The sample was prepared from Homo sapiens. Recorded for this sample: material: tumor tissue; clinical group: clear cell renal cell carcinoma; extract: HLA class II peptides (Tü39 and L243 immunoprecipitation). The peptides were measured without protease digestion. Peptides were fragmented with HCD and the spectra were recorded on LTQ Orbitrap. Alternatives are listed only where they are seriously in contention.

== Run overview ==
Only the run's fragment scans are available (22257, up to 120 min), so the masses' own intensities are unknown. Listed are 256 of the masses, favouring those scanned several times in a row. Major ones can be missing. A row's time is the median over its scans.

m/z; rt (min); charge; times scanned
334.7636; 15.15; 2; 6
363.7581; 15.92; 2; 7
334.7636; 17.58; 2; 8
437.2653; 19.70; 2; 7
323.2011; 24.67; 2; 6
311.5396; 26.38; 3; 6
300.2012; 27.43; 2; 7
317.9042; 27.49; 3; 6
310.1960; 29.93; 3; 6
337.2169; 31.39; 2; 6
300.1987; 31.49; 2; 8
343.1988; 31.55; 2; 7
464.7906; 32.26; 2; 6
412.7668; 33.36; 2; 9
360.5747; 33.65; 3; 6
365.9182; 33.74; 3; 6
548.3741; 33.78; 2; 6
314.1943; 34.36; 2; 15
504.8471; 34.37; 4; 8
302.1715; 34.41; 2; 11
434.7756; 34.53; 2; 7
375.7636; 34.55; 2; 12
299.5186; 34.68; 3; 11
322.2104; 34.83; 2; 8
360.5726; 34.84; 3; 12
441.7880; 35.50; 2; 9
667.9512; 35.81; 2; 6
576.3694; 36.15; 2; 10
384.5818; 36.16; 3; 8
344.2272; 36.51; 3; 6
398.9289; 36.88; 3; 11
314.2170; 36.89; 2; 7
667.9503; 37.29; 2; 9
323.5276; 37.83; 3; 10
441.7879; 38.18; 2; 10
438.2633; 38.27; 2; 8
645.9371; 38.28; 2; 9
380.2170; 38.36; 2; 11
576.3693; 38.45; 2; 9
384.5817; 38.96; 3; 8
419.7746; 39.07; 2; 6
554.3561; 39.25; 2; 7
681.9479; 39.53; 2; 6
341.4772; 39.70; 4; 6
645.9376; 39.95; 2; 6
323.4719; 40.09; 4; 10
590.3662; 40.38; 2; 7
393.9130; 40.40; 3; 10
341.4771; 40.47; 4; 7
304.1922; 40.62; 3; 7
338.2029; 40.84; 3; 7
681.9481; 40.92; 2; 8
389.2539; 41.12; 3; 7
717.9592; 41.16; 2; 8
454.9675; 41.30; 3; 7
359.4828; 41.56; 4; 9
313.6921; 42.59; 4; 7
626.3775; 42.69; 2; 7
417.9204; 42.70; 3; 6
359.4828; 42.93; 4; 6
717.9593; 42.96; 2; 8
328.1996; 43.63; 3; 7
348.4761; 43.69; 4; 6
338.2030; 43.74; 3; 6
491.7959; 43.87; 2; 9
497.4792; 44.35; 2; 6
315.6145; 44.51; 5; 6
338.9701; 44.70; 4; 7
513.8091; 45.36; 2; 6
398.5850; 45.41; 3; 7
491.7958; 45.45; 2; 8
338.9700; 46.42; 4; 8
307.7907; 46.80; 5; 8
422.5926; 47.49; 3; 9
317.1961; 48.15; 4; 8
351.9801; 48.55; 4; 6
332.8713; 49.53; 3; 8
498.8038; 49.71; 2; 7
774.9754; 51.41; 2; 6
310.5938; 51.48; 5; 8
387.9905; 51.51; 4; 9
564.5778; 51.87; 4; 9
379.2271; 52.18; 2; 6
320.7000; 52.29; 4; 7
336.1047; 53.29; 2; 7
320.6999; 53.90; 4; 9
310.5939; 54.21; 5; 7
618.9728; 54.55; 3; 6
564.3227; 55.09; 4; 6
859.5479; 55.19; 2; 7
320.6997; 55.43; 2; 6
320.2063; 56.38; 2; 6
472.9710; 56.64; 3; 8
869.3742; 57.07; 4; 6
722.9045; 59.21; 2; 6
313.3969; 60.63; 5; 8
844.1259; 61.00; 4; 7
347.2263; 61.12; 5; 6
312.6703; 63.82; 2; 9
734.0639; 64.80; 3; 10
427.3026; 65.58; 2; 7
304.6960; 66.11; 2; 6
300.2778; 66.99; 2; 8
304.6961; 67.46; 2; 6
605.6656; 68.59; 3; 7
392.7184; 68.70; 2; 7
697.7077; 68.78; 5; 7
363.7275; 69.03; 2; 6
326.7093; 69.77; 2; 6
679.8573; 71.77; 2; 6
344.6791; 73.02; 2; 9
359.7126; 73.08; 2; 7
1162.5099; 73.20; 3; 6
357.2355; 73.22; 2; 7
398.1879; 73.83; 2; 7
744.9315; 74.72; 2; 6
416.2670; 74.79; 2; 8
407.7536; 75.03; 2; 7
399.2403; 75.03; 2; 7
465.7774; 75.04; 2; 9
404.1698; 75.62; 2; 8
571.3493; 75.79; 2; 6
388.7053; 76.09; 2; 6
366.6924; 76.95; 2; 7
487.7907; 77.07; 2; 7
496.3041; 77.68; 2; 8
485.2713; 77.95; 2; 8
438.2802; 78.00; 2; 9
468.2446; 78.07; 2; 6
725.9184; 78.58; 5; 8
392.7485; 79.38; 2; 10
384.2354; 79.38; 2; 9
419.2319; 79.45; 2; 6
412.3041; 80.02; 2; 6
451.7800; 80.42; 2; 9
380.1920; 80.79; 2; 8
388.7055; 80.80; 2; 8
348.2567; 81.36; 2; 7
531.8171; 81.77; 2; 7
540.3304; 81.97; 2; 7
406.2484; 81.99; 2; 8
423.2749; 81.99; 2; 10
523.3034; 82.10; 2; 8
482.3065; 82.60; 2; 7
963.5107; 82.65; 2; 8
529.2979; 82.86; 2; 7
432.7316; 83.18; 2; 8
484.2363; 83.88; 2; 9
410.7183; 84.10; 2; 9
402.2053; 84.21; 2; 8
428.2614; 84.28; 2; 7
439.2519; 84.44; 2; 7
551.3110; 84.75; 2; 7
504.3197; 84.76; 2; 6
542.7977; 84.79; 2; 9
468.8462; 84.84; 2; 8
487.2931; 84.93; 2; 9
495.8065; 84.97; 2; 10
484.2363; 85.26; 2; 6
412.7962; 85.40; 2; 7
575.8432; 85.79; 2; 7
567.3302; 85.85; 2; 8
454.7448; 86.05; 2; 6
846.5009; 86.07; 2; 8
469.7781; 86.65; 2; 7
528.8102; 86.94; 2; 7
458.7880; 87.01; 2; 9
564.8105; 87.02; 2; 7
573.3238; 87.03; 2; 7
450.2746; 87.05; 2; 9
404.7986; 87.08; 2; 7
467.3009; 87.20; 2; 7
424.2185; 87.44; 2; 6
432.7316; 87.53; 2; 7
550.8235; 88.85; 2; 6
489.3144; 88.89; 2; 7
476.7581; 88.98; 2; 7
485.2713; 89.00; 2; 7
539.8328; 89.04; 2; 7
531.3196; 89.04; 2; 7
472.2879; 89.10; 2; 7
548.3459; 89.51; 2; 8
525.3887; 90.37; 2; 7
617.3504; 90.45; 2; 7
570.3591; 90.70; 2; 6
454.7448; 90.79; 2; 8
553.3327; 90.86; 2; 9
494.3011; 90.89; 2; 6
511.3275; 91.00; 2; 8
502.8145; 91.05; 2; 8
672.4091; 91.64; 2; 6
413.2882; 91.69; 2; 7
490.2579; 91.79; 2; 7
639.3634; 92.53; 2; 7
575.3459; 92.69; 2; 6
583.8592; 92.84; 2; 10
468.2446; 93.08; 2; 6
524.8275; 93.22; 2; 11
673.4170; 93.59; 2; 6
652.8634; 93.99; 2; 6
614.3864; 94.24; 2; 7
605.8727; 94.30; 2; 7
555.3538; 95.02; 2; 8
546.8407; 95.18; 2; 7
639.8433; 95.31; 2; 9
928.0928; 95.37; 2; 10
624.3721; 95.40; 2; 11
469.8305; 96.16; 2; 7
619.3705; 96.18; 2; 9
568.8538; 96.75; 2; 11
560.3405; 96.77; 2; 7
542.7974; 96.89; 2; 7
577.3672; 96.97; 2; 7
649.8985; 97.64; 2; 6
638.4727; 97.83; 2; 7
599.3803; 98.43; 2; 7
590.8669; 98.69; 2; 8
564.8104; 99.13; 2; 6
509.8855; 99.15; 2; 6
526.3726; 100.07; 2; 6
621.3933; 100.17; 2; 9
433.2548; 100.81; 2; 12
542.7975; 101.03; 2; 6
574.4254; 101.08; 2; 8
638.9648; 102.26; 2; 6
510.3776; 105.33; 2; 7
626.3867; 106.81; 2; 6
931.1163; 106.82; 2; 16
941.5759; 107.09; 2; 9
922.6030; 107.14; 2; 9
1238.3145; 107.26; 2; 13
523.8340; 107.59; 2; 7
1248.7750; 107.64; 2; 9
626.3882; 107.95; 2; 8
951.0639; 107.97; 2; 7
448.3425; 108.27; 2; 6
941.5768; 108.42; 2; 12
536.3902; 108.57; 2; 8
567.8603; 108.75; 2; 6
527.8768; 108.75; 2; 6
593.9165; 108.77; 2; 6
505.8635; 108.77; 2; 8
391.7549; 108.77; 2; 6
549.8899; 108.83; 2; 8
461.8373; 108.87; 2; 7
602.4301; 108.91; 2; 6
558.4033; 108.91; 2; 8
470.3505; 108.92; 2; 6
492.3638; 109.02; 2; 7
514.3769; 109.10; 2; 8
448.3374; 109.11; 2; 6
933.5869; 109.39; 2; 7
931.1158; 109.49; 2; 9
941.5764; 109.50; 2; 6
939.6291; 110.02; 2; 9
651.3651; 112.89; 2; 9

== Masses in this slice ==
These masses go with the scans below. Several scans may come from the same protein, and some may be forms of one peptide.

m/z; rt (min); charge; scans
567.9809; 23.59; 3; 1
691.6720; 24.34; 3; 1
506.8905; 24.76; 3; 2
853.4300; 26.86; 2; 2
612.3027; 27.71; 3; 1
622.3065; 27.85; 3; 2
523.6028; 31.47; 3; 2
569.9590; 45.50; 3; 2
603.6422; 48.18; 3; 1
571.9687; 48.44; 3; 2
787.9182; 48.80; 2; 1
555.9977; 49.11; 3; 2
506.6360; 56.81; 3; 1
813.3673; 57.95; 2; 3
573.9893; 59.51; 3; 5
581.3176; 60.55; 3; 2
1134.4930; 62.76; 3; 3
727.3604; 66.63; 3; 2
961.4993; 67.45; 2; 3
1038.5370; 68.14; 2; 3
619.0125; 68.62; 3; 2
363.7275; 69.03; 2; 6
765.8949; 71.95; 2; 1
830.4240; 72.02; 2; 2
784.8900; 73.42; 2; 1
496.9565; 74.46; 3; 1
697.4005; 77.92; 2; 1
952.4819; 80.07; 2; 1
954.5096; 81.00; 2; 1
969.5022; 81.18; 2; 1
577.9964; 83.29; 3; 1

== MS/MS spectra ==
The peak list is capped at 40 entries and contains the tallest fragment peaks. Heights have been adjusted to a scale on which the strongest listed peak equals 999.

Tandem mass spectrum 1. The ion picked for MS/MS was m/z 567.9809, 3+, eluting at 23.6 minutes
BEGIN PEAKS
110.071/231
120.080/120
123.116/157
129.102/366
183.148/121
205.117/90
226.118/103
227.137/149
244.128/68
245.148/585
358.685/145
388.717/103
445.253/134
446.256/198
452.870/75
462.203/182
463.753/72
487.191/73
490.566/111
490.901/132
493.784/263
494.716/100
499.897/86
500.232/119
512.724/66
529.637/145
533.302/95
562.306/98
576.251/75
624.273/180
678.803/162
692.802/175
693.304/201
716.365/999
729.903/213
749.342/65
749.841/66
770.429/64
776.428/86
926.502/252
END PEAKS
Top candidate: DKKEFKPLPGRTAASG
Match confidence: 90%
Also possible: none found
Fragment annotation:
m/z 120.080: F immonium
m/z 226.118: b2-H2O
m/z 244.128: b2
m/z 358.685: y8(2+)
m/z 388.717: b6(2+)
m/z 463.753: y10(2+)
m/z 493.784: b8(2+)
m/z 529.637: y15(3+)
m/z 533.302: b9-H2O(2+)
m/z 716.365: y8
m/z 729.903: y14(2+)
m/z 770.429: b14(2+)
m/z 776.428: b6
m/z 926.502: y10

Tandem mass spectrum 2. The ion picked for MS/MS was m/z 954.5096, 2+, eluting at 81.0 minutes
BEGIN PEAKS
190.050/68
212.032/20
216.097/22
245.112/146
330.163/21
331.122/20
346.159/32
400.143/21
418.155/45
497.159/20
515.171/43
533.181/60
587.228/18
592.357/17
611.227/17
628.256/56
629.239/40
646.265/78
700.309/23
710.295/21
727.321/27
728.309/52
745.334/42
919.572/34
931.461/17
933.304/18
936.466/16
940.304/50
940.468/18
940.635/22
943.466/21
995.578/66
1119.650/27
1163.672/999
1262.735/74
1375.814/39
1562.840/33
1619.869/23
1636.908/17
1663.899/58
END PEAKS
Top candidate: DSNTDLVPAPAVRILTPE
Match confidence: 90%
Also possible: none found
Fragment annotation:
m/z 216.097: int(NT)
m/z 245.112: y2
m/z 330.163: int(TDL)
m/z 331.122: int(NTD)
m/z 346.159: y3
m/z 400.143: b4-H2O
m/z 418.155: b4
m/z 515.171: b5-H2O
m/z 533.181: b5
m/z 592.357: int(PAPAVR)
m/z 628.256: b6-H2O
m/z 629.239: b6-NH3
m/z 646.265: b6
m/z 727.321: b7-H2O
m/z 728.309: b7-NH3
m/z 745.334: b7
m/z 995.578: y9
m/z 1163.672: y11
m/z 1262.735: y12
m/z 1375.814: y13
m/z 1562.840: b15
m/z 1663.899: b16

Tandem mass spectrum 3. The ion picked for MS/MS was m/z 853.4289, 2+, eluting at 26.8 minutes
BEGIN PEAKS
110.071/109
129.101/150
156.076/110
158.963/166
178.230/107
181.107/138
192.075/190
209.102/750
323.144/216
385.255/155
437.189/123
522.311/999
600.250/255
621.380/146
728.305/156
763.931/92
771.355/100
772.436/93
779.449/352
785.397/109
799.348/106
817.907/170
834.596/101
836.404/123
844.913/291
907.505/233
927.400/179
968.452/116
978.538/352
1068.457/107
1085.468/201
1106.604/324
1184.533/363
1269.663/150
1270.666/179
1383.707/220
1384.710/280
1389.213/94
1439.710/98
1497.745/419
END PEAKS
Top candidate: AHNNYQAQSAVPLRH
Match confidence: 99%
Also possible: none found
Fragment annotation:
m/z 110.071: H immonium
m/z 156.076: y1
m/z 181.107: a2
m/z 209.102: b2
m/z 323.144: b3
m/z 437.189: b4
m/z 522.311: y4
m/z 600.250: b5
m/z 621.380: y5
m/z 728.305: b6
m/z 771.355: a7
m/z 779.449: y7
m/z 799.348: b7
m/z 817.907: y14(2+)
m/z 844.913: p-NH3(2+)
m/z 907.505: y8
m/z 927.400: b8
m/z 978.538: y9
m/z 1085.468: b10
m/z 1106.604: y10
m/z 1184.533: b11
m/z 1269.663: y11
m/z 1270.666: y11+i
m/z 1383.707: y12
m/z 1384.710: y12+i
m/z 1497.745: y13

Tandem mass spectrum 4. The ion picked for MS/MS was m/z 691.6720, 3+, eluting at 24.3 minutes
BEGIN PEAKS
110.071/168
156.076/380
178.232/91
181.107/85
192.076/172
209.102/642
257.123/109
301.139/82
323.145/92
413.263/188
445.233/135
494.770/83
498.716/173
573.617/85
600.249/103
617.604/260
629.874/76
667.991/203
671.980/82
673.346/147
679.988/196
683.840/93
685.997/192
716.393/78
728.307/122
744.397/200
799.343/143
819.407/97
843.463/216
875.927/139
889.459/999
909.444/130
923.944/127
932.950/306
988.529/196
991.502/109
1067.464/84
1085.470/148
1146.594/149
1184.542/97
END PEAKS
Relative to scan 3, the neutral mass is about 367.15 Da heavier. Recurring here: that scan's b2, b3, b5, b6, b7, b10, b11 and y1. Moved by the same mass: scan 3's y4 to 889.459 (y7 here), y5 to 988.529 (y8 here), y7 to 1146.594 (y10 here).
Top candidate: AHNNYQAQSAVPLRHETH
Match confidence: 99%
Also possible: none found
Fragment annotation:
m/z 110.071: H immonium
m/z 156.076: y1
m/z 181.107: a2
m/z 209.102: b2
m/z 257.123: y2
m/z 323.145: b3
m/z 445.233: y7(2+)
m/z 494.770: y8(2+)
m/z 498.716: b9-H2O(2+)
m/z 600.249: b5
m/z 667.991: y17(3+)
m/z 673.346: y12(2+)
m/z 685.997: p-NH3(3+)
m/z 728.307: b6
m/z 799.343: b7
m/z 875.927: y15(2+)
m/z 889.459: y7
m/z 923.944: y16-H2O(2+)
m/z 932.950: y16(2+)
m/z 988.529: y8
m/z 1067.464: b10-H2O
m/z 1085.470: b10
m/z 1146.594: y10
m/z 1184.542: b11

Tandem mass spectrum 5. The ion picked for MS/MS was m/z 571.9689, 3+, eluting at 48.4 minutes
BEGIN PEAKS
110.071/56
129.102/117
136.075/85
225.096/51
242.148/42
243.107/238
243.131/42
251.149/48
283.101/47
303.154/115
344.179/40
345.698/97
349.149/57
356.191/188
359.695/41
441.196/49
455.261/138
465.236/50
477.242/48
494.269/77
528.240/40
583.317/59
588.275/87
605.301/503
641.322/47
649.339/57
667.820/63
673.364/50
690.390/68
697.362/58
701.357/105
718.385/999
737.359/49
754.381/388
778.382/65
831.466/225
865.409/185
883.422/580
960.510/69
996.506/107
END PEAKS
Top candidate: KQGYQLIEGNQVLHS
Match confidence: 99%
Also possible: none found
Fragment annotation:
m/z 110.071: H immonium
m/z 136.075: Y immonium
m/z 225.096: y2-H2O
m/z 242.148: int(QL)
m/z 243.107: y2
m/z 243.131: int(IE)
m/z 251.149: int(LH)
m/z 303.154: b5(2+)
m/z 349.149: int(QGY)
m/z 356.191: y3
m/z 359.695: b6(2+)
m/z 455.261: y4
m/z 477.242: b4
m/z 583.317: y5
m/z 588.275: b5-NH3
m/z 605.301: b5
m/z 690.390: a6
m/z 697.362: y6
m/z 701.357: b6-NH3
m/z 718.385: b6
m/z 737.359: y7-NH3
m/z 754.381: y7
m/z 831.466: b7
m/z 865.409: y8-H2O
m/z 883.422: y8
m/z 960.510: b8
m/z 996.506: y9

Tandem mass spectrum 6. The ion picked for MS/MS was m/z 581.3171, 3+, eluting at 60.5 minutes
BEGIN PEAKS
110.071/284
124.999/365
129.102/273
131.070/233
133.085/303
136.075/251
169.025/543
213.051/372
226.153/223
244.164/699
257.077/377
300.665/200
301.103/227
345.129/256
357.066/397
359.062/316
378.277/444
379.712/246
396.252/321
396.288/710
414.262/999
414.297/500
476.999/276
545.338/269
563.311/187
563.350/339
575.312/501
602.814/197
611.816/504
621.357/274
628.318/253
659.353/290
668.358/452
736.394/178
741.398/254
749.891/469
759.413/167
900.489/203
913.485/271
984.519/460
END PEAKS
Top candidate: GDRWILTAAHTLYPK
Match confidence: 85%
Also possible: GDRWILTAAHTIYPK [15%]
Fragment annotation under the best match:
m/z 110.071: H immonium
m/z 129.102: y1-H2O
m/z 136.075: Y immonium
m/z 226.153: y2-H2O
m/z 244.164: y2
m/z 379.712: y6(2+)
m/z 575.312: p-H2O(3+)
m/z 602.814: b11-H2O(2+)
m/z 611.816: b11(2+)
m/z 621.357: y5
m/z 628.318: b5
m/z 659.353: b12-H2O(2+)
m/z 668.358: b12(2+)
m/z 741.398: b6
m/z 749.891: b13(2+)
m/z 900.489: y8
m/z 913.485: b8
m/z 984.519: b9

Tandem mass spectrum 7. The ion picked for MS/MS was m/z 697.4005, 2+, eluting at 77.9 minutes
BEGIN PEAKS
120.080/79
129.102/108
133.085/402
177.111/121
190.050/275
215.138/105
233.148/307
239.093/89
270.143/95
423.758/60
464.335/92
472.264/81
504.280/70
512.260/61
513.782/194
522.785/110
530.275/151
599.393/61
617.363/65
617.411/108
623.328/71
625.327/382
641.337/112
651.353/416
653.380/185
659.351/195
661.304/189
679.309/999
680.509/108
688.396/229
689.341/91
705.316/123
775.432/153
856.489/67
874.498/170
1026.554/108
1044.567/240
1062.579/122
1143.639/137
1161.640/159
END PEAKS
Top candidate: LDKFLASVSTVLT
Match confidence: 99%
Also possible: none found
Fragment annotation:
m/z 120.080: F immonium
m/z 215.138: y2-H2O
m/z 233.148: y2
m/z 472.264: b9-H2O(2+)
m/z 504.280: b4
m/z 522.785: b10-H2O(2+)
m/z 617.363: b5
m/z 688.396: b6
m/z 775.432: b7
m/z 856.489: b8-H2O
m/z 874.498: b8
m/z 1044.567: b10-H2O
m/z 1062.579: b10
m/z 1143.639: b11-H2O
m/z 1161.640: b11

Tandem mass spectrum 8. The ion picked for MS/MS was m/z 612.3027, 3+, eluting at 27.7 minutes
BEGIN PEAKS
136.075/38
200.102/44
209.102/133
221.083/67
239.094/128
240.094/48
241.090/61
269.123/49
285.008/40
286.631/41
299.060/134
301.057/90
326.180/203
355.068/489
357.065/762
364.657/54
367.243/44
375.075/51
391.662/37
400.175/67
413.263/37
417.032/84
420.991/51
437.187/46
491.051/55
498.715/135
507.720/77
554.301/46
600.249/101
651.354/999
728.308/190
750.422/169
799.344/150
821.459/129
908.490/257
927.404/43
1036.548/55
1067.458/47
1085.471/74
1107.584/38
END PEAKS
Compared with scan 3, this peptide measures about 129.04 Da heavier. The peaks in common include scan 3's b2, b4, b5, b6, b7, b8 and b10. Moved by the same mass: that scan's y4 to 651.354 (y5 here), y5 to 750.422 (y6 here), y7 to 908.490 (y8 here), y8 to 1036.548 (y9 here), y9 to 1107.584 (y10 here).
Top candidate: AHNNYQAQSAVPLRHE
Match confidence: 99%
Also possible: none found
Fragment annotation:
m/z 136.075: Y immonium
m/z 200.102: int(QA)
m/z 209.102: b2
m/z 326.180: y5(2+)
m/z 364.657: b6(2+)
m/z 367.243: int(PLR)
m/z 391.662: b7-NH3(2+)
m/z 400.175: b7(2+)
m/z 437.187: b4
m/z 498.715: b9-H2O(2+)
m/z 507.720: b9(2+)
m/z 554.301: y4
m/z 600.249: b5
m/z 651.354: y5
m/z 728.308: b6
m/z 750.422: y6
m/z 799.344: b7
m/z 821.459: y7
m/z 908.490: y8
m/z 927.404: b8
m/z 1036.548: y9
m/z 1067.458: b10-H2O
m/z 1085.471: b10
m/z 1107.584: y10

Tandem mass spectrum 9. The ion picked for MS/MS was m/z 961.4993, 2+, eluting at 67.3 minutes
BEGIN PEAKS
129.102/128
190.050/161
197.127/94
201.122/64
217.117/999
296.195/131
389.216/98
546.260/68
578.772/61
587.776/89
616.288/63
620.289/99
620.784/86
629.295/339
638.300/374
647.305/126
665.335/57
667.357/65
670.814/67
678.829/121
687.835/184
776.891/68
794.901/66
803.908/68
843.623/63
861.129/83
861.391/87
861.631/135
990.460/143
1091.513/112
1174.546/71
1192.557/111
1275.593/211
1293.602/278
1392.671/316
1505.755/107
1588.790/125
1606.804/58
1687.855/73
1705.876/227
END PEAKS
Top candidate: KPYPNNFETTTVITVPT
Match confidence: 99%
Also possible: none found
Fragment annotation:
m/z 197.127: int(VP)
m/z 201.122: int(TV)
m/z 217.117: y2
m/z 389.216: b3
m/z 546.260: b9(2+)
m/z 587.776: b10-H2O(2+)
m/z 638.300: b11-H2O(2+)
m/z 647.305: b11(2+)
m/z 687.835: b12-H2O(2+)
m/z 794.901: b14-H2O(2+)
m/z 803.908: b14(2+)
m/z 990.460: b8
m/z 1091.513: b9
m/z 1174.546: b10-H2O
m/z 1192.557: b10
m/z 1275.593: b11-H2O
m/z 1293.602: b11
m/z 1392.671: b12
m/z 1505.755: b13
m/z 1588.790: b14-H2O
m/z 1606.804: b14
m/z 1687.855: b15-H2O
m/z 1705.876: b15

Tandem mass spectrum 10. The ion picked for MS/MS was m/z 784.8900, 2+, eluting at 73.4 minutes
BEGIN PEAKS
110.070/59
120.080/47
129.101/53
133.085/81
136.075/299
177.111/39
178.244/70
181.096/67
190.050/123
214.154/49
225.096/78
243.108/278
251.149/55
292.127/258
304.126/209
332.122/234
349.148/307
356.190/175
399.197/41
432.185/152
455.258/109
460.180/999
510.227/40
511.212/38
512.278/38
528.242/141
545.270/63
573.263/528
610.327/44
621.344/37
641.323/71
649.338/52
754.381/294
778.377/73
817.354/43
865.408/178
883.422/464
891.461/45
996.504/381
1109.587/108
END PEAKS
Relative to scan 5, this peptide measures about 145.12 Da lighter. Recurring here: that scan's y2, y3, y4, y7, y8 and y9. Shifted by that mass: scan 5's b4 to 332.122 (b3 here), b5 to 460.180 (b4 here), b6 to 573.263 (b5 here).
Top candidate: [-17.0265]-QGYQLIEGNQVLHS
Match confidence: 99%
Also possible: none found
Fragment annotation:
m/z 110.070: H immonium
m/z 136.075: Y immonium
m/z 225.096: y2-H2O
m/z 243.108: y2
m/z 251.149: int(LH)
m/z 292.127: int(YQ)
m/z 304.126: a3
m/z 332.122: b3
m/z 349.148: int(GYQ)
m/z 356.190: y3
m/z 399.197: int(GNQV)
m/z 432.185: a4
m/z 455.258: y4
m/z 460.180: b4
m/z 545.270: a5
m/z 573.263: b5
m/z 610.327: y11-H2O(2+)
m/z 754.381: y7
m/z 865.408: y8-H2O
m/z 883.422: y8
m/z 996.504: y9
m/z 1109.587: y10

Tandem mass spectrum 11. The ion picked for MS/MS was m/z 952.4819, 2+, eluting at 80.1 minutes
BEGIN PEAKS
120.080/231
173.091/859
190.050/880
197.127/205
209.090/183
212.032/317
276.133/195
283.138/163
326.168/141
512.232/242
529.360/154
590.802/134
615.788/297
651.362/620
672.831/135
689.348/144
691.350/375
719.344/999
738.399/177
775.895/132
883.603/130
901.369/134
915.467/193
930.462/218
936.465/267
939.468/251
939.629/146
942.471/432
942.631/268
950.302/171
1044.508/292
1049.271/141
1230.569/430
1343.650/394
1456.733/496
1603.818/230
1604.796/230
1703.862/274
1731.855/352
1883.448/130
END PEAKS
Top candidate: GNRDYIPVEGELLFQPG
Match confidence: 99%
Also possible: none found
Fragment annotation:
m/z 120.080: F immonium
m/z 173.091: y2
m/z 197.127: int(PV)
m/z 276.133: int(FQ)
m/z 283.138: y3-H2O
m/z 326.168: int(PVE)
m/z 512.232: int(PVEGE)
m/z 615.788: b11(2+)
m/z 691.350: a6
m/z 719.344: b6
m/z 915.467: b8
m/z 1044.508: b9
m/z 1230.569: b11
m/z 1343.650: b12
m/z 1456.733: b13
m/z 1603.818: b14
m/z 1604.796: b14+i
m/z 1703.862: a15
m/z 1731.855: b15

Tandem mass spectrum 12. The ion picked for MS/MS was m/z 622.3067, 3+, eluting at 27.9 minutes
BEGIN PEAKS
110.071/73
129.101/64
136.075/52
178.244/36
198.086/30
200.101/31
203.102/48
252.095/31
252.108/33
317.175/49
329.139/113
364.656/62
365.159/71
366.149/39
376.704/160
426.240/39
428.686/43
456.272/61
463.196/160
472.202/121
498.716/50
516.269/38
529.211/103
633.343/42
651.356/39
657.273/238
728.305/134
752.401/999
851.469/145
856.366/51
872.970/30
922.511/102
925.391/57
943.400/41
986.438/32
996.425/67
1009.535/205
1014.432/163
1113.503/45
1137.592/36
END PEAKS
Top candidate: HNNYQAQSAVPLRHET
Match confidence: 99%
Also possible: none found
Fragment annotation:
m/z 110.071: H immonium
m/z 136.075: Y immonium
m/z 200.101: int(QA)
m/z 252.108: b2
m/z 329.139: b5(2+)
m/z 364.656: b6(2+)
m/z 366.149: b3
m/z 376.704: y6(2+)
m/z 426.240: y7(2+)
m/z 428.686: b7(2+)
m/z 463.196: b8-H2O(2+)
m/z 472.202: b8(2+)
m/z 498.716: b9-H2O(2+)
m/z 529.211: b4
m/z 633.343: int(PLRHE)
m/z 657.273: b5
m/z 728.305: b6
m/z 752.401: y6
m/z 851.469: y7
m/z 856.366: b7
m/z 922.511: y8
m/z 925.391: b8-H2O
m/z 943.400: b8
m/z 986.438: a9
m/z 996.425: b9-H2O
m/z 1009.535: y9
m/z 1014.432: b9
m/z 1113.503: b10
m/z 1137.592: y10

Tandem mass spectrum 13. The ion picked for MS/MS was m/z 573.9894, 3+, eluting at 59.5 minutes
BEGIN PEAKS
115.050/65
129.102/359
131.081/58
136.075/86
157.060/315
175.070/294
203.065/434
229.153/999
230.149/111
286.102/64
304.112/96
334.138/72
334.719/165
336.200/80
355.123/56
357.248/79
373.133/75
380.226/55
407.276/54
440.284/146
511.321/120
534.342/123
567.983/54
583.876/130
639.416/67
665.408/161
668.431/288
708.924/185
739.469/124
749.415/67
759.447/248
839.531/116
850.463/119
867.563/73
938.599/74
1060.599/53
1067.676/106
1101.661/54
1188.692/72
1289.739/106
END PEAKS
Top candidate: SDTSYVSLKAPLTKPL
Match confidence: 99%
Also possible: none found
Fragment annotation:
m/z 136.075: Y immonium
m/z 175.070: a2
m/z 203.065: b2
m/z 229.153: y2
m/z 230.149: int(TK)
m/z 286.102: b3-H2O
m/z 304.112: b3
m/z 334.719: y6(2+)
m/z 357.248: y3
m/z 373.133: b4-H2O
m/z 440.284: y4-H2O
m/z 534.342: y10(2+)
m/z 567.983: p-H2O(3+)
m/z 583.876: y11(2+)
m/z 665.408: y12(2+)
m/z 668.431: y6
m/z 708.924: y13(2+)
m/z 739.469: y7
m/z 759.447: y14(2+)
m/z 867.563: y8
m/z 1067.676: y10

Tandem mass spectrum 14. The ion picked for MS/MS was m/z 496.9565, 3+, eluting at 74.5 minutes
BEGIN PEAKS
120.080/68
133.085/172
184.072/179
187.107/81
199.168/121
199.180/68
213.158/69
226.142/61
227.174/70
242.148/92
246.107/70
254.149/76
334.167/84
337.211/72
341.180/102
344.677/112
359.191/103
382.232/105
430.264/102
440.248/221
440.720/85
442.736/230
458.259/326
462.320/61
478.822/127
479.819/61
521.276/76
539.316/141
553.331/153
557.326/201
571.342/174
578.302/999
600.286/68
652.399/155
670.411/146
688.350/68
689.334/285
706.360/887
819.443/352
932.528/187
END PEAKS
Top candidate: VSGTLVLLQGARGFA
Match confidence: 99%
Also possible: none found
Fragment annotation:
m/z 120.080: F immonium
m/z 187.107: b2
m/z 199.180: int(LL-CO)
m/z 213.158: int(LV)
m/z 227.174: int(LL)
m/z 242.148: int(LQ)
m/z 246.107: int(SGT)
m/z 359.191: int(SGTL)
m/z 430.264: a5
m/z 440.248: b5-H2O
m/z 458.259: b5
m/z 521.276: y5
m/z 539.316: b6-H2O
m/z 557.326: b6
m/z 578.302: y6
m/z 652.399: b7-H2O
m/z 670.411: b7
m/z 689.334: y7-NH3
m/z 706.360: y7
m/z 819.443: y8
m/z 932.528: y9

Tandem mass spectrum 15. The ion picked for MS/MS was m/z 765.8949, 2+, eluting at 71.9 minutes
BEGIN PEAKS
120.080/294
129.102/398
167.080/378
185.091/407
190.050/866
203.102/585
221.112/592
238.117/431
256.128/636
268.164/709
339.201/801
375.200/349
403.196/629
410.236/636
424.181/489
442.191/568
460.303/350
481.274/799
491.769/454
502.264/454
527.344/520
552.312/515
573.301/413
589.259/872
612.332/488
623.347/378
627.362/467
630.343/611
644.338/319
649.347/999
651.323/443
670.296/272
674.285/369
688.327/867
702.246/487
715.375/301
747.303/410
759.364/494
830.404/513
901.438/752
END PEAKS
Top candidate: ADPSAFVAAAPVAAATT
Match confidence: 90%
Also possible: none found
Fragment annotation:
m/z 120.080: F immonium
m/z 203.102: y2-H2O
m/z 221.112: y2
m/z 256.128: a3
m/z 268.164: int(APV)
m/z 339.201: int(AAPV)
m/z 403.196: int(PSAF)
m/z 410.236: int(PVAAA)
m/z 424.181: b5-H2O
m/z 442.191: b5
m/z 502.264: int(PSAFV)
m/z 573.301: int(PSAFVA)
m/z 589.259: b6
m/z 612.332: y7-H2O
m/z 630.343: y7
m/z 688.327: b7
m/z 759.364: b8
m/z 830.404: b9
m/z 901.438: b10

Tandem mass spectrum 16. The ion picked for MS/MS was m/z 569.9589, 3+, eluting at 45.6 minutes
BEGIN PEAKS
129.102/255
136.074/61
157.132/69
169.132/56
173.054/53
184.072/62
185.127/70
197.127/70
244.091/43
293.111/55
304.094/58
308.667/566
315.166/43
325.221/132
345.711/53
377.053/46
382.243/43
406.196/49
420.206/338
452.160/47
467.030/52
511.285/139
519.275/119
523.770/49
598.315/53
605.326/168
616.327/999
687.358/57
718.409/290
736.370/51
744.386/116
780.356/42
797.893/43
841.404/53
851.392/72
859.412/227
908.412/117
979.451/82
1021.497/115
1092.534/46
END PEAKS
Top candidate: IAKYEIMDGAPVKGES
Match confidence: 99%
Also possible: none found
Fragment annotation:
m/z 136.074: Y immonium
m/z 157.132: a2
m/z 169.132: int(PV-CO)
m/z 173.054: int(DG)
m/z 185.127: b2
m/z 197.127: int(PV)
m/z 244.091: int(DGA)
m/z 293.111: int(YE)
m/z 304.094: int(MDG)
m/z 308.667: y6(2+)
m/z 315.166: int(KGE)
m/z 325.221: int(PVK)
m/z 382.243: int(PVKG)
m/z 406.196: int(YEI)
m/z 420.206: y4
m/z 511.285: int(PVKGE)
m/z 519.275: y5
m/z 598.315: y6-H2O
m/z 605.326: b5
m/z 616.327: y6
m/z 687.358: y7
m/z 718.409: b6
m/z 744.386: y8
m/z 797.893: y15(2+)
m/z 841.404: y9-H2O
m/z 859.412: y9
m/z 1021.497: b9
m/z 1092.534: b10

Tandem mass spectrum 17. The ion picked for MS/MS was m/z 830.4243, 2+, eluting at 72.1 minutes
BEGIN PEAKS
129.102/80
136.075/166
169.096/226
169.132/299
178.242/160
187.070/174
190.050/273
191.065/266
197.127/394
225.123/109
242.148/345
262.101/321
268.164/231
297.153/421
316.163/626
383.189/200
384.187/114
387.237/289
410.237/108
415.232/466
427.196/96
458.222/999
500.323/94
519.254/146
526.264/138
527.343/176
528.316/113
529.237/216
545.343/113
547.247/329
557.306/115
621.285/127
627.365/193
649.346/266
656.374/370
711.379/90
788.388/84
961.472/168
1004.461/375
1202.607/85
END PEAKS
Top candidate: RLSGGDLM[+15.9949]SAVVLGPDG
Match confidence: 45%
Also possible: anything else [55%]
Fragment annotation:
m/z 191.065: y2
m/z 268.164: int(LGP)
m/z 383.189: int(LGPD)
m/z 384.187: int(LGPD)+i
m/z 458.222: y5
m/z 557.306: y6
m/z 649.346: b13-H2O(2+)
m/z 656.374: y7
m/z 961.472: y10
m/z 1004.461: b10
m/z 1202.607: b12

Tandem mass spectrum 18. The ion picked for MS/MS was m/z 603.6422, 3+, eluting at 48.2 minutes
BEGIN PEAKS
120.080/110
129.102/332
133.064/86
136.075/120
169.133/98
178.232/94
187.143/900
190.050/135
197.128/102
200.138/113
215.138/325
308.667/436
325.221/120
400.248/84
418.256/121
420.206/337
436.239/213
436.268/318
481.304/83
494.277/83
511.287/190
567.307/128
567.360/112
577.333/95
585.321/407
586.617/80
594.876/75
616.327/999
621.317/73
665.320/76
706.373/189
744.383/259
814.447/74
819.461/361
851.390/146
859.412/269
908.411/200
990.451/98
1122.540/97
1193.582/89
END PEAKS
Relative to scan 16, this peptide measures about 101.05 Da heavier. Shared peaks include scan 16's y4, y6, y6(2+), y8 and y9. Shifted by that mass: scan 16's b5 to 706.373 (b6 here), b6 to 819.461 (b7 here), b9 to 1122.540 (b10 here), b10 to 1193.582 (b11 here).
Top candidate: TIAKYEIMDGAPVKGES
Match confidence: 99%
Also possible: none found
Fragment annotation:
m/z 136.075: Y immonium
m/z 187.143: a2
m/z 197.128: b2-H2O
m/z 200.138: int(AK)
m/z 215.138: b2
m/z 308.667: y6(2+)
m/z 325.221: int(PVK)
m/z 420.206: y4
m/z 511.287: int(PVKGE)
m/z 577.333: b5
m/z 616.327: y6
m/z 706.373: b6
m/z 744.383: y8
m/z 819.461: b7
m/z 859.412: y9
m/z 990.451: y10
m/z 1122.540: b10
m/z 1193.582: b11

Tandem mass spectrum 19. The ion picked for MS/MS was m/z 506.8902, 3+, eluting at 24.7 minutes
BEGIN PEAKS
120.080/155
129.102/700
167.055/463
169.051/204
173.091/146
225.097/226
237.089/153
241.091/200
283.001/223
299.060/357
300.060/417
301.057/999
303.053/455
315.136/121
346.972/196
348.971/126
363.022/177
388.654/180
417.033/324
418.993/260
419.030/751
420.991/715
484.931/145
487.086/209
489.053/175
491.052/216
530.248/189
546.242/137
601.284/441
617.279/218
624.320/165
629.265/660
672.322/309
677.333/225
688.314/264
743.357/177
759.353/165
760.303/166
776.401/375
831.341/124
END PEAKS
Top candidate: SHFEQMAAASM[+15.9949]HR
Match confidence: 80%
Also possible: SHFEQM[+15.9949]AAASMHR [15%]
Fragment annotation under the best match:
m/z 120.080: F immonium
m/z 225.097: b2
m/z 315.136: b5(2+)
m/z 546.242: y4
m/z 617.279: y5
m/z 624.320: y6-CH4SO
m/z 629.265: b5
m/z 688.314: y6
m/z 759.353: y7
m/z 760.303: b6
m/z 831.341: b7

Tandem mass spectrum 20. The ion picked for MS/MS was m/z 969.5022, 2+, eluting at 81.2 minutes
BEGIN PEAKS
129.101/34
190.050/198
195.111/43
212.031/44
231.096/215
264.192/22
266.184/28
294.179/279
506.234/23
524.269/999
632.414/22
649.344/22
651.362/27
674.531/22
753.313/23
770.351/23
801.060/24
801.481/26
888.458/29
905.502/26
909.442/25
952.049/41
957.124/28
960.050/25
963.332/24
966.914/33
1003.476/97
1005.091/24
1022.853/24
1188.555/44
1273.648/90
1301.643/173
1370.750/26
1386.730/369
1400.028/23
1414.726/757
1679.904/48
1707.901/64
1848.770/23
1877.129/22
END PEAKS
Top candidate: SSPAFRIEDANLIPPVPD
Match confidence: 90%
Also possible: none found
Fragment annotation:
m/z 195.111: int(PP)
m/z 231.096: y2
m/z 294.179: int(PPV)
m/z 524.269: y5
m/z 888.458: b8
m/z 1003.476: b9
m/z 1188.555: b11
m/z 1273.648: a12
m/z 1301.643: b12
m/z 1386.730: a13
m/z 1414.726: b13
m/z 1679.904: a16
m/z 1707.901: b16

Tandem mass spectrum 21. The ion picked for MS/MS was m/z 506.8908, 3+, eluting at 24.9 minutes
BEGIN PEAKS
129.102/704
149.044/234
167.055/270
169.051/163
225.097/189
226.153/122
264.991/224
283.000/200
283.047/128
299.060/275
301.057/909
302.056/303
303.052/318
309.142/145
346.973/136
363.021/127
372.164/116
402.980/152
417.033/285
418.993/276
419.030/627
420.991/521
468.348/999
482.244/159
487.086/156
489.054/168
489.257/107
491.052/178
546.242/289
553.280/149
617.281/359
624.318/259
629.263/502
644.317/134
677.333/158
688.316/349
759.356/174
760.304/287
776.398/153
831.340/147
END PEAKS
Top candidate: SHFEQMAAASM[+15.9949]HR
Match confidence: 98%
Also possible: none found
Fragment annotation:
m/z 225.097: b2
m/z 309.142: y5(2+)
m/z 372.164: b3
m/z 482.244: y4-CH4SO
m/z 546.242: y4
m/z 553.280: y5-CH4SO
m/z 617.281: y5
m/z 624.318: y6-CH4SO
m/z 629.263: b5
m/z 688.316: y6
m/z 759.356: y7
m/z 760.304: b6
m/z 831.340: b7

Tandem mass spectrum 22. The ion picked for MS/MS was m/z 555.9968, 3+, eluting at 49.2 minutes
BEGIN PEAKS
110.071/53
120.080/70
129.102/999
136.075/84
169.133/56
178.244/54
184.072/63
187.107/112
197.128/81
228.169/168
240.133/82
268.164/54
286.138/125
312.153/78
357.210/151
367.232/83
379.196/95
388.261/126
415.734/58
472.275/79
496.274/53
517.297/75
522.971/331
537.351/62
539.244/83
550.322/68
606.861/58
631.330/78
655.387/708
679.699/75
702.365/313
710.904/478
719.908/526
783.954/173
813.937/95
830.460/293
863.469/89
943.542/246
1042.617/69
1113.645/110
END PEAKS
Top candidate: VKEPVAVLKANRVWG
Match confidence: 99%
Also possible: none found
Fragment annotation:
m/z 169.133: int(PV-CO)
m/z 197.128: int(PV)
m/z 228.169: b2
m/z 268.164: b5-H2O(2+)
m/z 357.210: b3
m/z 367.232: int(PVAV)
m/z 415.734: y7(2+)
m/z 472.275: y8(2+)
m/z 522.971: y14(3+)
m/z 550.322: p-NH3(3+)
m/z 606.861: y11(2+)
m/z 631.330: y5
m/z 655.387: y12(2+)
m/z 702.365: y6
m/z 710.904: y13-H2O(2+)
m/z 719.908: y13(2+)
m/z 783.954: y14(2+)
m/z 830.460: y7
m/z 943.542: y8
m/z 1042.617: y9
m/z 1113.645: y10

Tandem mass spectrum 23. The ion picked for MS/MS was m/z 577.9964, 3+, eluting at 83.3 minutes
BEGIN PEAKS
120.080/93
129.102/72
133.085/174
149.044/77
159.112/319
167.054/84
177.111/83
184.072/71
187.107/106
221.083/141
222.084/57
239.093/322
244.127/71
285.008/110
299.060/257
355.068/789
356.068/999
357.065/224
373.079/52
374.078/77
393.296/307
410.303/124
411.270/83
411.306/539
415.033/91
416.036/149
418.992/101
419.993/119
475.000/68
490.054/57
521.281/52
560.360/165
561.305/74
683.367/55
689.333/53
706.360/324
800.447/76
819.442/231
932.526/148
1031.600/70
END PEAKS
Against scan 14, this peptide measures about 243.12 Da heavier. Recurring here: that scan's y5, y7, y8 and y9. Shifted by that mass: that scan's b6 to 800.447 (b9 here).
Top candidate: SVGVSGTLVLLQGARGFA
Match confidence: 90%
Also possible: none found
Fragment annotation:
m/z 120.080: F immonium
m/z 159.112: a2
m/z 187.107: b2
m/z 244.127: b3
m/z 521.281: y5
m/z 683.367: b8-H2O
m/z 689.333: y7-NH3
m/z 706.360: y7
m/z 800.447: b9
m/z 819.442: y8
m/z 932.526: y9
m/z 1031.600: y10

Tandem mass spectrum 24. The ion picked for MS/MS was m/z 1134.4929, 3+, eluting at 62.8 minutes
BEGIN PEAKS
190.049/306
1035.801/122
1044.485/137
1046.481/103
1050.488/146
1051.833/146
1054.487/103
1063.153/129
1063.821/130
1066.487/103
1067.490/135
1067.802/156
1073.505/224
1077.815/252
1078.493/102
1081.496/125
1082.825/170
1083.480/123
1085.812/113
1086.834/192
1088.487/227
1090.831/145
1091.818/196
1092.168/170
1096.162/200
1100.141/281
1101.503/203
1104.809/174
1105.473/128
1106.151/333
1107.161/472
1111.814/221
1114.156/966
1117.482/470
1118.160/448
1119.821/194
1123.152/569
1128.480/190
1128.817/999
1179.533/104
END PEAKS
Top candidate: none found

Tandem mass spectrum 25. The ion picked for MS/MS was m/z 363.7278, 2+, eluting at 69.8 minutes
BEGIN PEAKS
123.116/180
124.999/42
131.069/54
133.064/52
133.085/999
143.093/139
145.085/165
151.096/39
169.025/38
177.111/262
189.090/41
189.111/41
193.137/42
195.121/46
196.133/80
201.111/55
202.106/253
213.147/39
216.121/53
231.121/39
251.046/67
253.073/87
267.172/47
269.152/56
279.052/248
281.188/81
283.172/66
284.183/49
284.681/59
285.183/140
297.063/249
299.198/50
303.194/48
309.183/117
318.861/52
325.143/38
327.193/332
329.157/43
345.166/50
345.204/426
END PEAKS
Top candidate: no confident match

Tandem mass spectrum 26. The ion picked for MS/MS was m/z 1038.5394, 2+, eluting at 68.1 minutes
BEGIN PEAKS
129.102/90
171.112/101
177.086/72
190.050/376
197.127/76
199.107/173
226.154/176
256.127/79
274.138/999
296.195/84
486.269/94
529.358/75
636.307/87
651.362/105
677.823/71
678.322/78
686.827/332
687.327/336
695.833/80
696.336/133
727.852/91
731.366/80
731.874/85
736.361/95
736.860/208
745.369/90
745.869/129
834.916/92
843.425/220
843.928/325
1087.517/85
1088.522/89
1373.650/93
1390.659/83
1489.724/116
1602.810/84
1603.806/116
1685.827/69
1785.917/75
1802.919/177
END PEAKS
Top candidate: PKPYPNNFETTTVITVPTG
Match confidence: 90%
Also possible: none found
Fragment annotation:
m/z 171.112: int(PT-CO)
m/z 177.086: y2
m/z 197.127: int(VP)
m/z 199.107: int(PT)
m/z 226.154: b2
m/z 256.127: y3-H2O
m/z 274.138: y3
m/z 486.269: b4
m/z 636.307: b11-H2O(2+)
m/z 686.827: b12-H2O(2+)
m/z 687.327: b12-H2O(2+)+i
m/z 695.833: b12(2+)
m/z 696.336: b12(2+)+i
m/z 736.361: b13-H2O(2+)
m/z 736.860: b13-NH3(2+)
m/z 745.369: b13(2+)
m/z 745.869: b13(2+)+i
m/z 843.425: b15-H2O(2+)
m/z 843.928: b15-H2O(2+)+i
m/z 1087.517: b9
m/z 1088.522: b9+i
m/z 1390.659: b12
m/z 1489.724: b13
m/z 1602.810: b14
m/z 1603.806: b14+i
m/z 1802.919: b16

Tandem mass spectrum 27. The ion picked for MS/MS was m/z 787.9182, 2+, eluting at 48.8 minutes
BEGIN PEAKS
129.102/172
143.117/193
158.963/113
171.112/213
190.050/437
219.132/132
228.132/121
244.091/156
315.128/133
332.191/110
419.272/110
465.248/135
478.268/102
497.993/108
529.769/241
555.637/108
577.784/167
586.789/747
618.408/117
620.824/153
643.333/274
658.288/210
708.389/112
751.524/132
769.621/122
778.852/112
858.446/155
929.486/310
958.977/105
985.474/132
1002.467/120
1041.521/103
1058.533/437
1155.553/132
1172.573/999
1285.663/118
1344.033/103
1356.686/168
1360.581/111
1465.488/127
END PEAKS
Top candidate: VATKTVEEAENIAVT
Match confidence: 99%
Also possible: none found
Fragment annotation:
m/z 143.117: a2
m/z 171.112: b2
m/z 219.132: y2
m/z 228.132: int(NI)
m/z 244.091: int(EN)
m/z 315.128: int(AEN)
m/z 465.248: b9(2+)
m/z 529.769: b10(2+)
m/z 577.784: b11-H2O(2+)
m/z 586.789: b11(2+)
m/z 643.333: b12(2+)
m/z 858.446: b8
m/z 929.486: b9
m/z 1041.521: b10-NH3
m/z 1058.533: b10
m/z 1155.553: b11-NH3
m/z 1172.573: b11
m/z 1285.663: b12
m/z 1356.686: b13

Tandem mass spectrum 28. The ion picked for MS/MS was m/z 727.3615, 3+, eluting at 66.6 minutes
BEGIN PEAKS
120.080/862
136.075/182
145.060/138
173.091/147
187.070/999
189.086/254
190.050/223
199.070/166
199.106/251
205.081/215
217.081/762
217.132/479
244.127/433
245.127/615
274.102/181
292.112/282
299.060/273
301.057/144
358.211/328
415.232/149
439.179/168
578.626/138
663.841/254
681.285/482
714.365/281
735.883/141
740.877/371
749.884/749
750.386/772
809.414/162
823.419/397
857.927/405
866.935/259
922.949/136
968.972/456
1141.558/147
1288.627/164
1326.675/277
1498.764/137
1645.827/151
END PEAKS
Top candidate: SGVPFLGPYHKESAVTAFSEG
Match confidence: 90%
Also possible: none found
Fragment annotation:
m/z 120.080: F immonium
m/z 136.075: Y immonium
m/z 145.060: b2
m/z 187.070: y2-H2O
m/z 205.081: y2
m/z 244.127: b3
m/z 274.102: y3-H2O
m/z 292.112: y3
m/z 358.211: int(PFL)
m/z 415.232: int(PFLG)
m/z 439.179: y4
m/z 968.972: y18(2+)

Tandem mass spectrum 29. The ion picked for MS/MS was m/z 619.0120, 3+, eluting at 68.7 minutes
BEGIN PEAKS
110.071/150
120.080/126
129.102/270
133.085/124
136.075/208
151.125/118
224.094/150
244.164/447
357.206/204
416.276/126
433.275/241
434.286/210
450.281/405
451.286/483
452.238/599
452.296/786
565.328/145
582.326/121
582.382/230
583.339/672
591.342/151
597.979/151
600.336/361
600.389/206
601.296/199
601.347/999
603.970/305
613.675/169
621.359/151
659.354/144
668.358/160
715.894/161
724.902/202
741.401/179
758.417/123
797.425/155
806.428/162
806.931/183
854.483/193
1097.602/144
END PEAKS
Relative to scan 6, the neutral mass is about 113.08 Da heavier. The peaks in common include that scan's y2 and y5. Moved by the same mass, divided by the ion's charge: that scan's b5 to 741.401 (b6 here), b6 to 854.483 (b7 here), b9 to 1097.602 (b10 here), b11(2+) to 668.358 (b12(2+) here), b12(2+) to 724.902 (b13(2+) here).
Top candidate: LGDRWILTAAHTLYPK
Match confidence: 75%
Also possible: LGDRWILTAAHTIYPK [10%]
Fragment annotation under the best match:
m/z 110.071: H immonium
m/z 129.102: y1-H2O
m/z 136.075: Y immonium
m/z 244.164: y2
m/z 357.206: int(LTAA)
m/z 621.359: y5
m/z 659.354: b12-H2O(2+)
m/z 668.358: b12(2+)
m/z 715.894: b13-H2O(2+)
m/z 724.902: b13(2+)
m/z 741.401: b6
m/z 758.417: y6
m/z 797.425: b14-H2O(2+)
m/z 806.428: b14(2+)
m/z 806.931: b14(2+)+i
m/z 854.483: b7
m/z 1097.602: b10

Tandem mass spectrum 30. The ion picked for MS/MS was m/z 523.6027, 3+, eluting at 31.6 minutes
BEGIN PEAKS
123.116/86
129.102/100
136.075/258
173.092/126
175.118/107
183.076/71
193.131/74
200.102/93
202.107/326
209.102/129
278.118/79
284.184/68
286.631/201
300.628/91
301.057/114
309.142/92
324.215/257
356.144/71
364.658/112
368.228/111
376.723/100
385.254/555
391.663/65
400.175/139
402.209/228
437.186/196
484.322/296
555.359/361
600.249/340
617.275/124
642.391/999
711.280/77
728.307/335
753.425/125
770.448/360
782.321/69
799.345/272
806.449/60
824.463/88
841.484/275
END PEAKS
Against scan 3, this peptide measures about 137.06 Da lighter. The peaks in common include scan 3's b2, b4, b5, b6 and b7. Shifted by that mass: that scan's y4 to 385.254 (y3 here), y5 to 484.322 (y4 here), y7 to 642.391 (y6 here), y8 to 770.448 (y7 here), y9 to 841.484 (y8 here).
Top candidate: AHNNYQAQSAVPLR
Match confidence: 99%
Also possible: none found
Fragment annotation:
m/z 136.075: Y immonium
m/z 175.118: y1
m/z 193.131: y3(2+)
m/z 200.102: int(QA)
m/z 209.102: b2
m/z 300.628: b5(2+)
m/z 356.144: b6-NH3(2+)
m/z 364.658: b6(2+)
m/z 368.228: y3-NH3
m/z 376.723: y7-H2O(2+)
m/z 385.254: y3
m/z 391.663: b7-NH3(2+)
m/z 400.175: b7(2+)
m/z 437.186: b4
m/z 484.322: y4
m/z 555.359: y5
m/z 600.249: b5
m/z 642.391: y6
m/z 711.280: b6-NH3
m/z 728.307: b6
m/z 753.425: y7-NH3
m/z 770.448: y7
m/z 782.321: b7-NH3
m/z 799.345: b7
m/z 824.463: y8-NH3
m/z 841.484: y8

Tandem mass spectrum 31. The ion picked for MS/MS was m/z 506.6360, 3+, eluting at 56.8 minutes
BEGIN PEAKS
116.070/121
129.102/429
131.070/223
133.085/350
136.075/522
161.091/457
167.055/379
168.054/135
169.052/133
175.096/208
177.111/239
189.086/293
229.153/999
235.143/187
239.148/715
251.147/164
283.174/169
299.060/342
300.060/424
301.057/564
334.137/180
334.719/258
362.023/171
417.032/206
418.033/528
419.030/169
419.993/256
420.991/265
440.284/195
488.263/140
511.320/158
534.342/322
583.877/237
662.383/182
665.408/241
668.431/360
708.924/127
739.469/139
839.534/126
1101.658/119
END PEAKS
Compared with scan 13, the neutral mass is about 202.06 Da lighter. Shared peaks include scan 13's y2, y6, y6(2+), y7, y10(2+), y11(2+), y12(2+) and y13(2+).
Top candidate: TSYVSLKAPLTKPL
Match confidence: 99%
Also possible: none found
Fragment annotation:
m/z 136.075: Y immonium
m/z 161.091: a2
m/z 189.086: b2
m/z 229.153: y2
m/z 334.137: b3-H2O
m/z 334.719: y6(2+)
m/z 440.284: y4-H2O
m/z 534.342: y10(2+)
m/z 583.877: y11(2+)
m/z 665.408: y12(2+)
m/z 668.431: y6
m/z 708.924: y13(2+)
m/z 739.469: y7

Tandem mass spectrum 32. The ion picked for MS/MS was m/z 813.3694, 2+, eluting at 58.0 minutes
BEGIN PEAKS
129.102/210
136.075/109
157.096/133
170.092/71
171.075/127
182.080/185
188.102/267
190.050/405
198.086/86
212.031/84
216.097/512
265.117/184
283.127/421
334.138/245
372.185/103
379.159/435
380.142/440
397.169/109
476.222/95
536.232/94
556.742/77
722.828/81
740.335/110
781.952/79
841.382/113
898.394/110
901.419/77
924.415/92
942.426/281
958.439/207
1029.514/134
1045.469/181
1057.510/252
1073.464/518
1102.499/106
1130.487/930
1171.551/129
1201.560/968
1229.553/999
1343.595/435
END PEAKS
Top candidate: GDFRYTTTMGVNTY
Match confidence: 99%
Also possible: none found
Fragment annotation:
m/z 129.102: int(GV-CO)
m/z 136.075: Y immonium
m/z 157.096: int(GV)
m/z 182.080: y1
m/z 188.102: int(NT-CO)
m/z 198.086: int(NT-H2O)
m/z 216.097: int(NT)
m/z 265.117: y2-H2O
m/z 283.127: y2
m/z 334.138: int(TTM)
m/z 372.185: int(GVNT)
m/z 379.159: y3-H2O
m/z 380.142: y3-NH3
m/z 397.169: y3
m/z 476.222: b4
m/z 536.232: y5-NH3
m/z 556.742: b10-H2O(2+)
m/z 722.828: b13(2+)
m/z 740.335: b6
m/z 841.382: b7
m/z 924.415: b8-H2O
m/z 942.426: b8
m/z 1045.469: a9
m/z 1073.464: b9
m/z 1102.499: a10
m/z 1130.487: b10
m/z 1201.560: a11
m/z 1229.553: b11
m/z 1343.595: b12

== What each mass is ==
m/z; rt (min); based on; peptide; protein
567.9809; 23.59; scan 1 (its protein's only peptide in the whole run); DKKEFKPLPGRTAASG; CKAP5 (rests on one peptide)
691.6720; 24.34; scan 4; AHNNYQAQSAVPLRHETH; ALPL
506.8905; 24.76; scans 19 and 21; SHFEQMAAASM[+15.9949]HR; QSOX1
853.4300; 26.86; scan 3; AHNNYQAQSAVPLRH; ALPL
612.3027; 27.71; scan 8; AHNNYQAQSAVPLRHE; ALPL
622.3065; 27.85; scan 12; HNNYQAQSAVPLRHET; ALPL
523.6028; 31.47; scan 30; AHNNYQAQSAVPLR; ALPL
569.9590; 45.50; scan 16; IAKYEIMDGAPVKGES; VPS26A
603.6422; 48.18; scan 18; TIAKYEIMDGAPVKGES; VPS26A
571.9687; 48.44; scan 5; KQGYQLIEGNQVLHS; C1R
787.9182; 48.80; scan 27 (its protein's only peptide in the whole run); VATKTVEEAENIAVT; SNCG (rests on one peptide)
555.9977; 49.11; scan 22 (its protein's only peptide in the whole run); VKEPVAVLKANRVWG; HEXB (rests on one peptide)
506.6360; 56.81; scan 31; TSYVSLKAPLTKPL; CRP
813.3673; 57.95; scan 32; GDFRYTTTMGVNTY; C1R
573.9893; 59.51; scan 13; SDTSYVSLKAPLTKPL; CRP
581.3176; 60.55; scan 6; GDRWILTAAHTLYPK; C1R (or a close relative)
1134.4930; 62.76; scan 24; unknown; -
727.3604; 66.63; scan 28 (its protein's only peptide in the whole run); SGVPFLGPYHKESAVTAFSEG; ST14 (rests on one peptide)
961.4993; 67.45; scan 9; KPYPNNFETTTVITVPT; C1R
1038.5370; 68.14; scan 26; PKPYPNNFETTTVITVPTG; C1R
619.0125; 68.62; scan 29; LGDRWILTAAHTLYPK (I or L uncertain); C1R (or a close relative)
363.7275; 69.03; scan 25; likely a PEG-type polymer or detergent, one of a series with steps of C2H4O; -
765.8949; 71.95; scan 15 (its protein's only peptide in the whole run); ADPSAFVAAAPVAAATT; RPLP0 (rests on one peptide)
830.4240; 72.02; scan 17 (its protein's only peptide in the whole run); RLSGGDLM[+15.9949]SAVVLGPDG (only a guess); TRIM71, if the peptide is right (rests on one peptide)
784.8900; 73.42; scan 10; [-17.0265]-QGYQLIEGNQVLHS; C1R
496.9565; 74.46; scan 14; VSGTLVLLQGARGFA; CD14
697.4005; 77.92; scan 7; LDKFLASVSTVLT; HBA1 (or a close relative)
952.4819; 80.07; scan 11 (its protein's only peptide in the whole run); GNRDYIPVEGELLFQPG; ITGB4 (rests on one peptide)
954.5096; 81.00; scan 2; DSNTDLVPAPAVRILTPE; GDF15
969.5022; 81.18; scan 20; SSPAFRIEDANLIPPVPD; THBS1
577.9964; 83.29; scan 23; SVGVSGTLVLLQGARGFA; CD14

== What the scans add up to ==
- Scans 3, 4, 8, 12 and 30: 5 peptides of Alkaline phosphatase, tissue-nonspecific isozyme (ALPL, P05186). These scans cover residues 437-454 of its 524 residues.
- Scans 5, 6, 9, 10, 26, 29 and 32: 7 peptides of Complement C1r subcomponent (C1R, P00736). These scans cover residues 35-53, 339-353, 385-398 and 492-507 of its 705 residues. 2 of the peptides could also come from a close relative.
- Scans 13 and 31: 2 peptides of C-reactive protein (CRP, P02741). These scans cover residues 33-48 of its 224 residues.
- Scans 14 and 23: 2 peptides of Monocyte differentiation antigen CD14 (CD14, P08571). These scans cover residues 358-375 of its 375 residues.
- Scans 16 and 18: 2 peptides of Vacuolar protein sorting-associated protein 26A (VPS26A, O75436). These scans cover residues 229-245 of its 327 residues.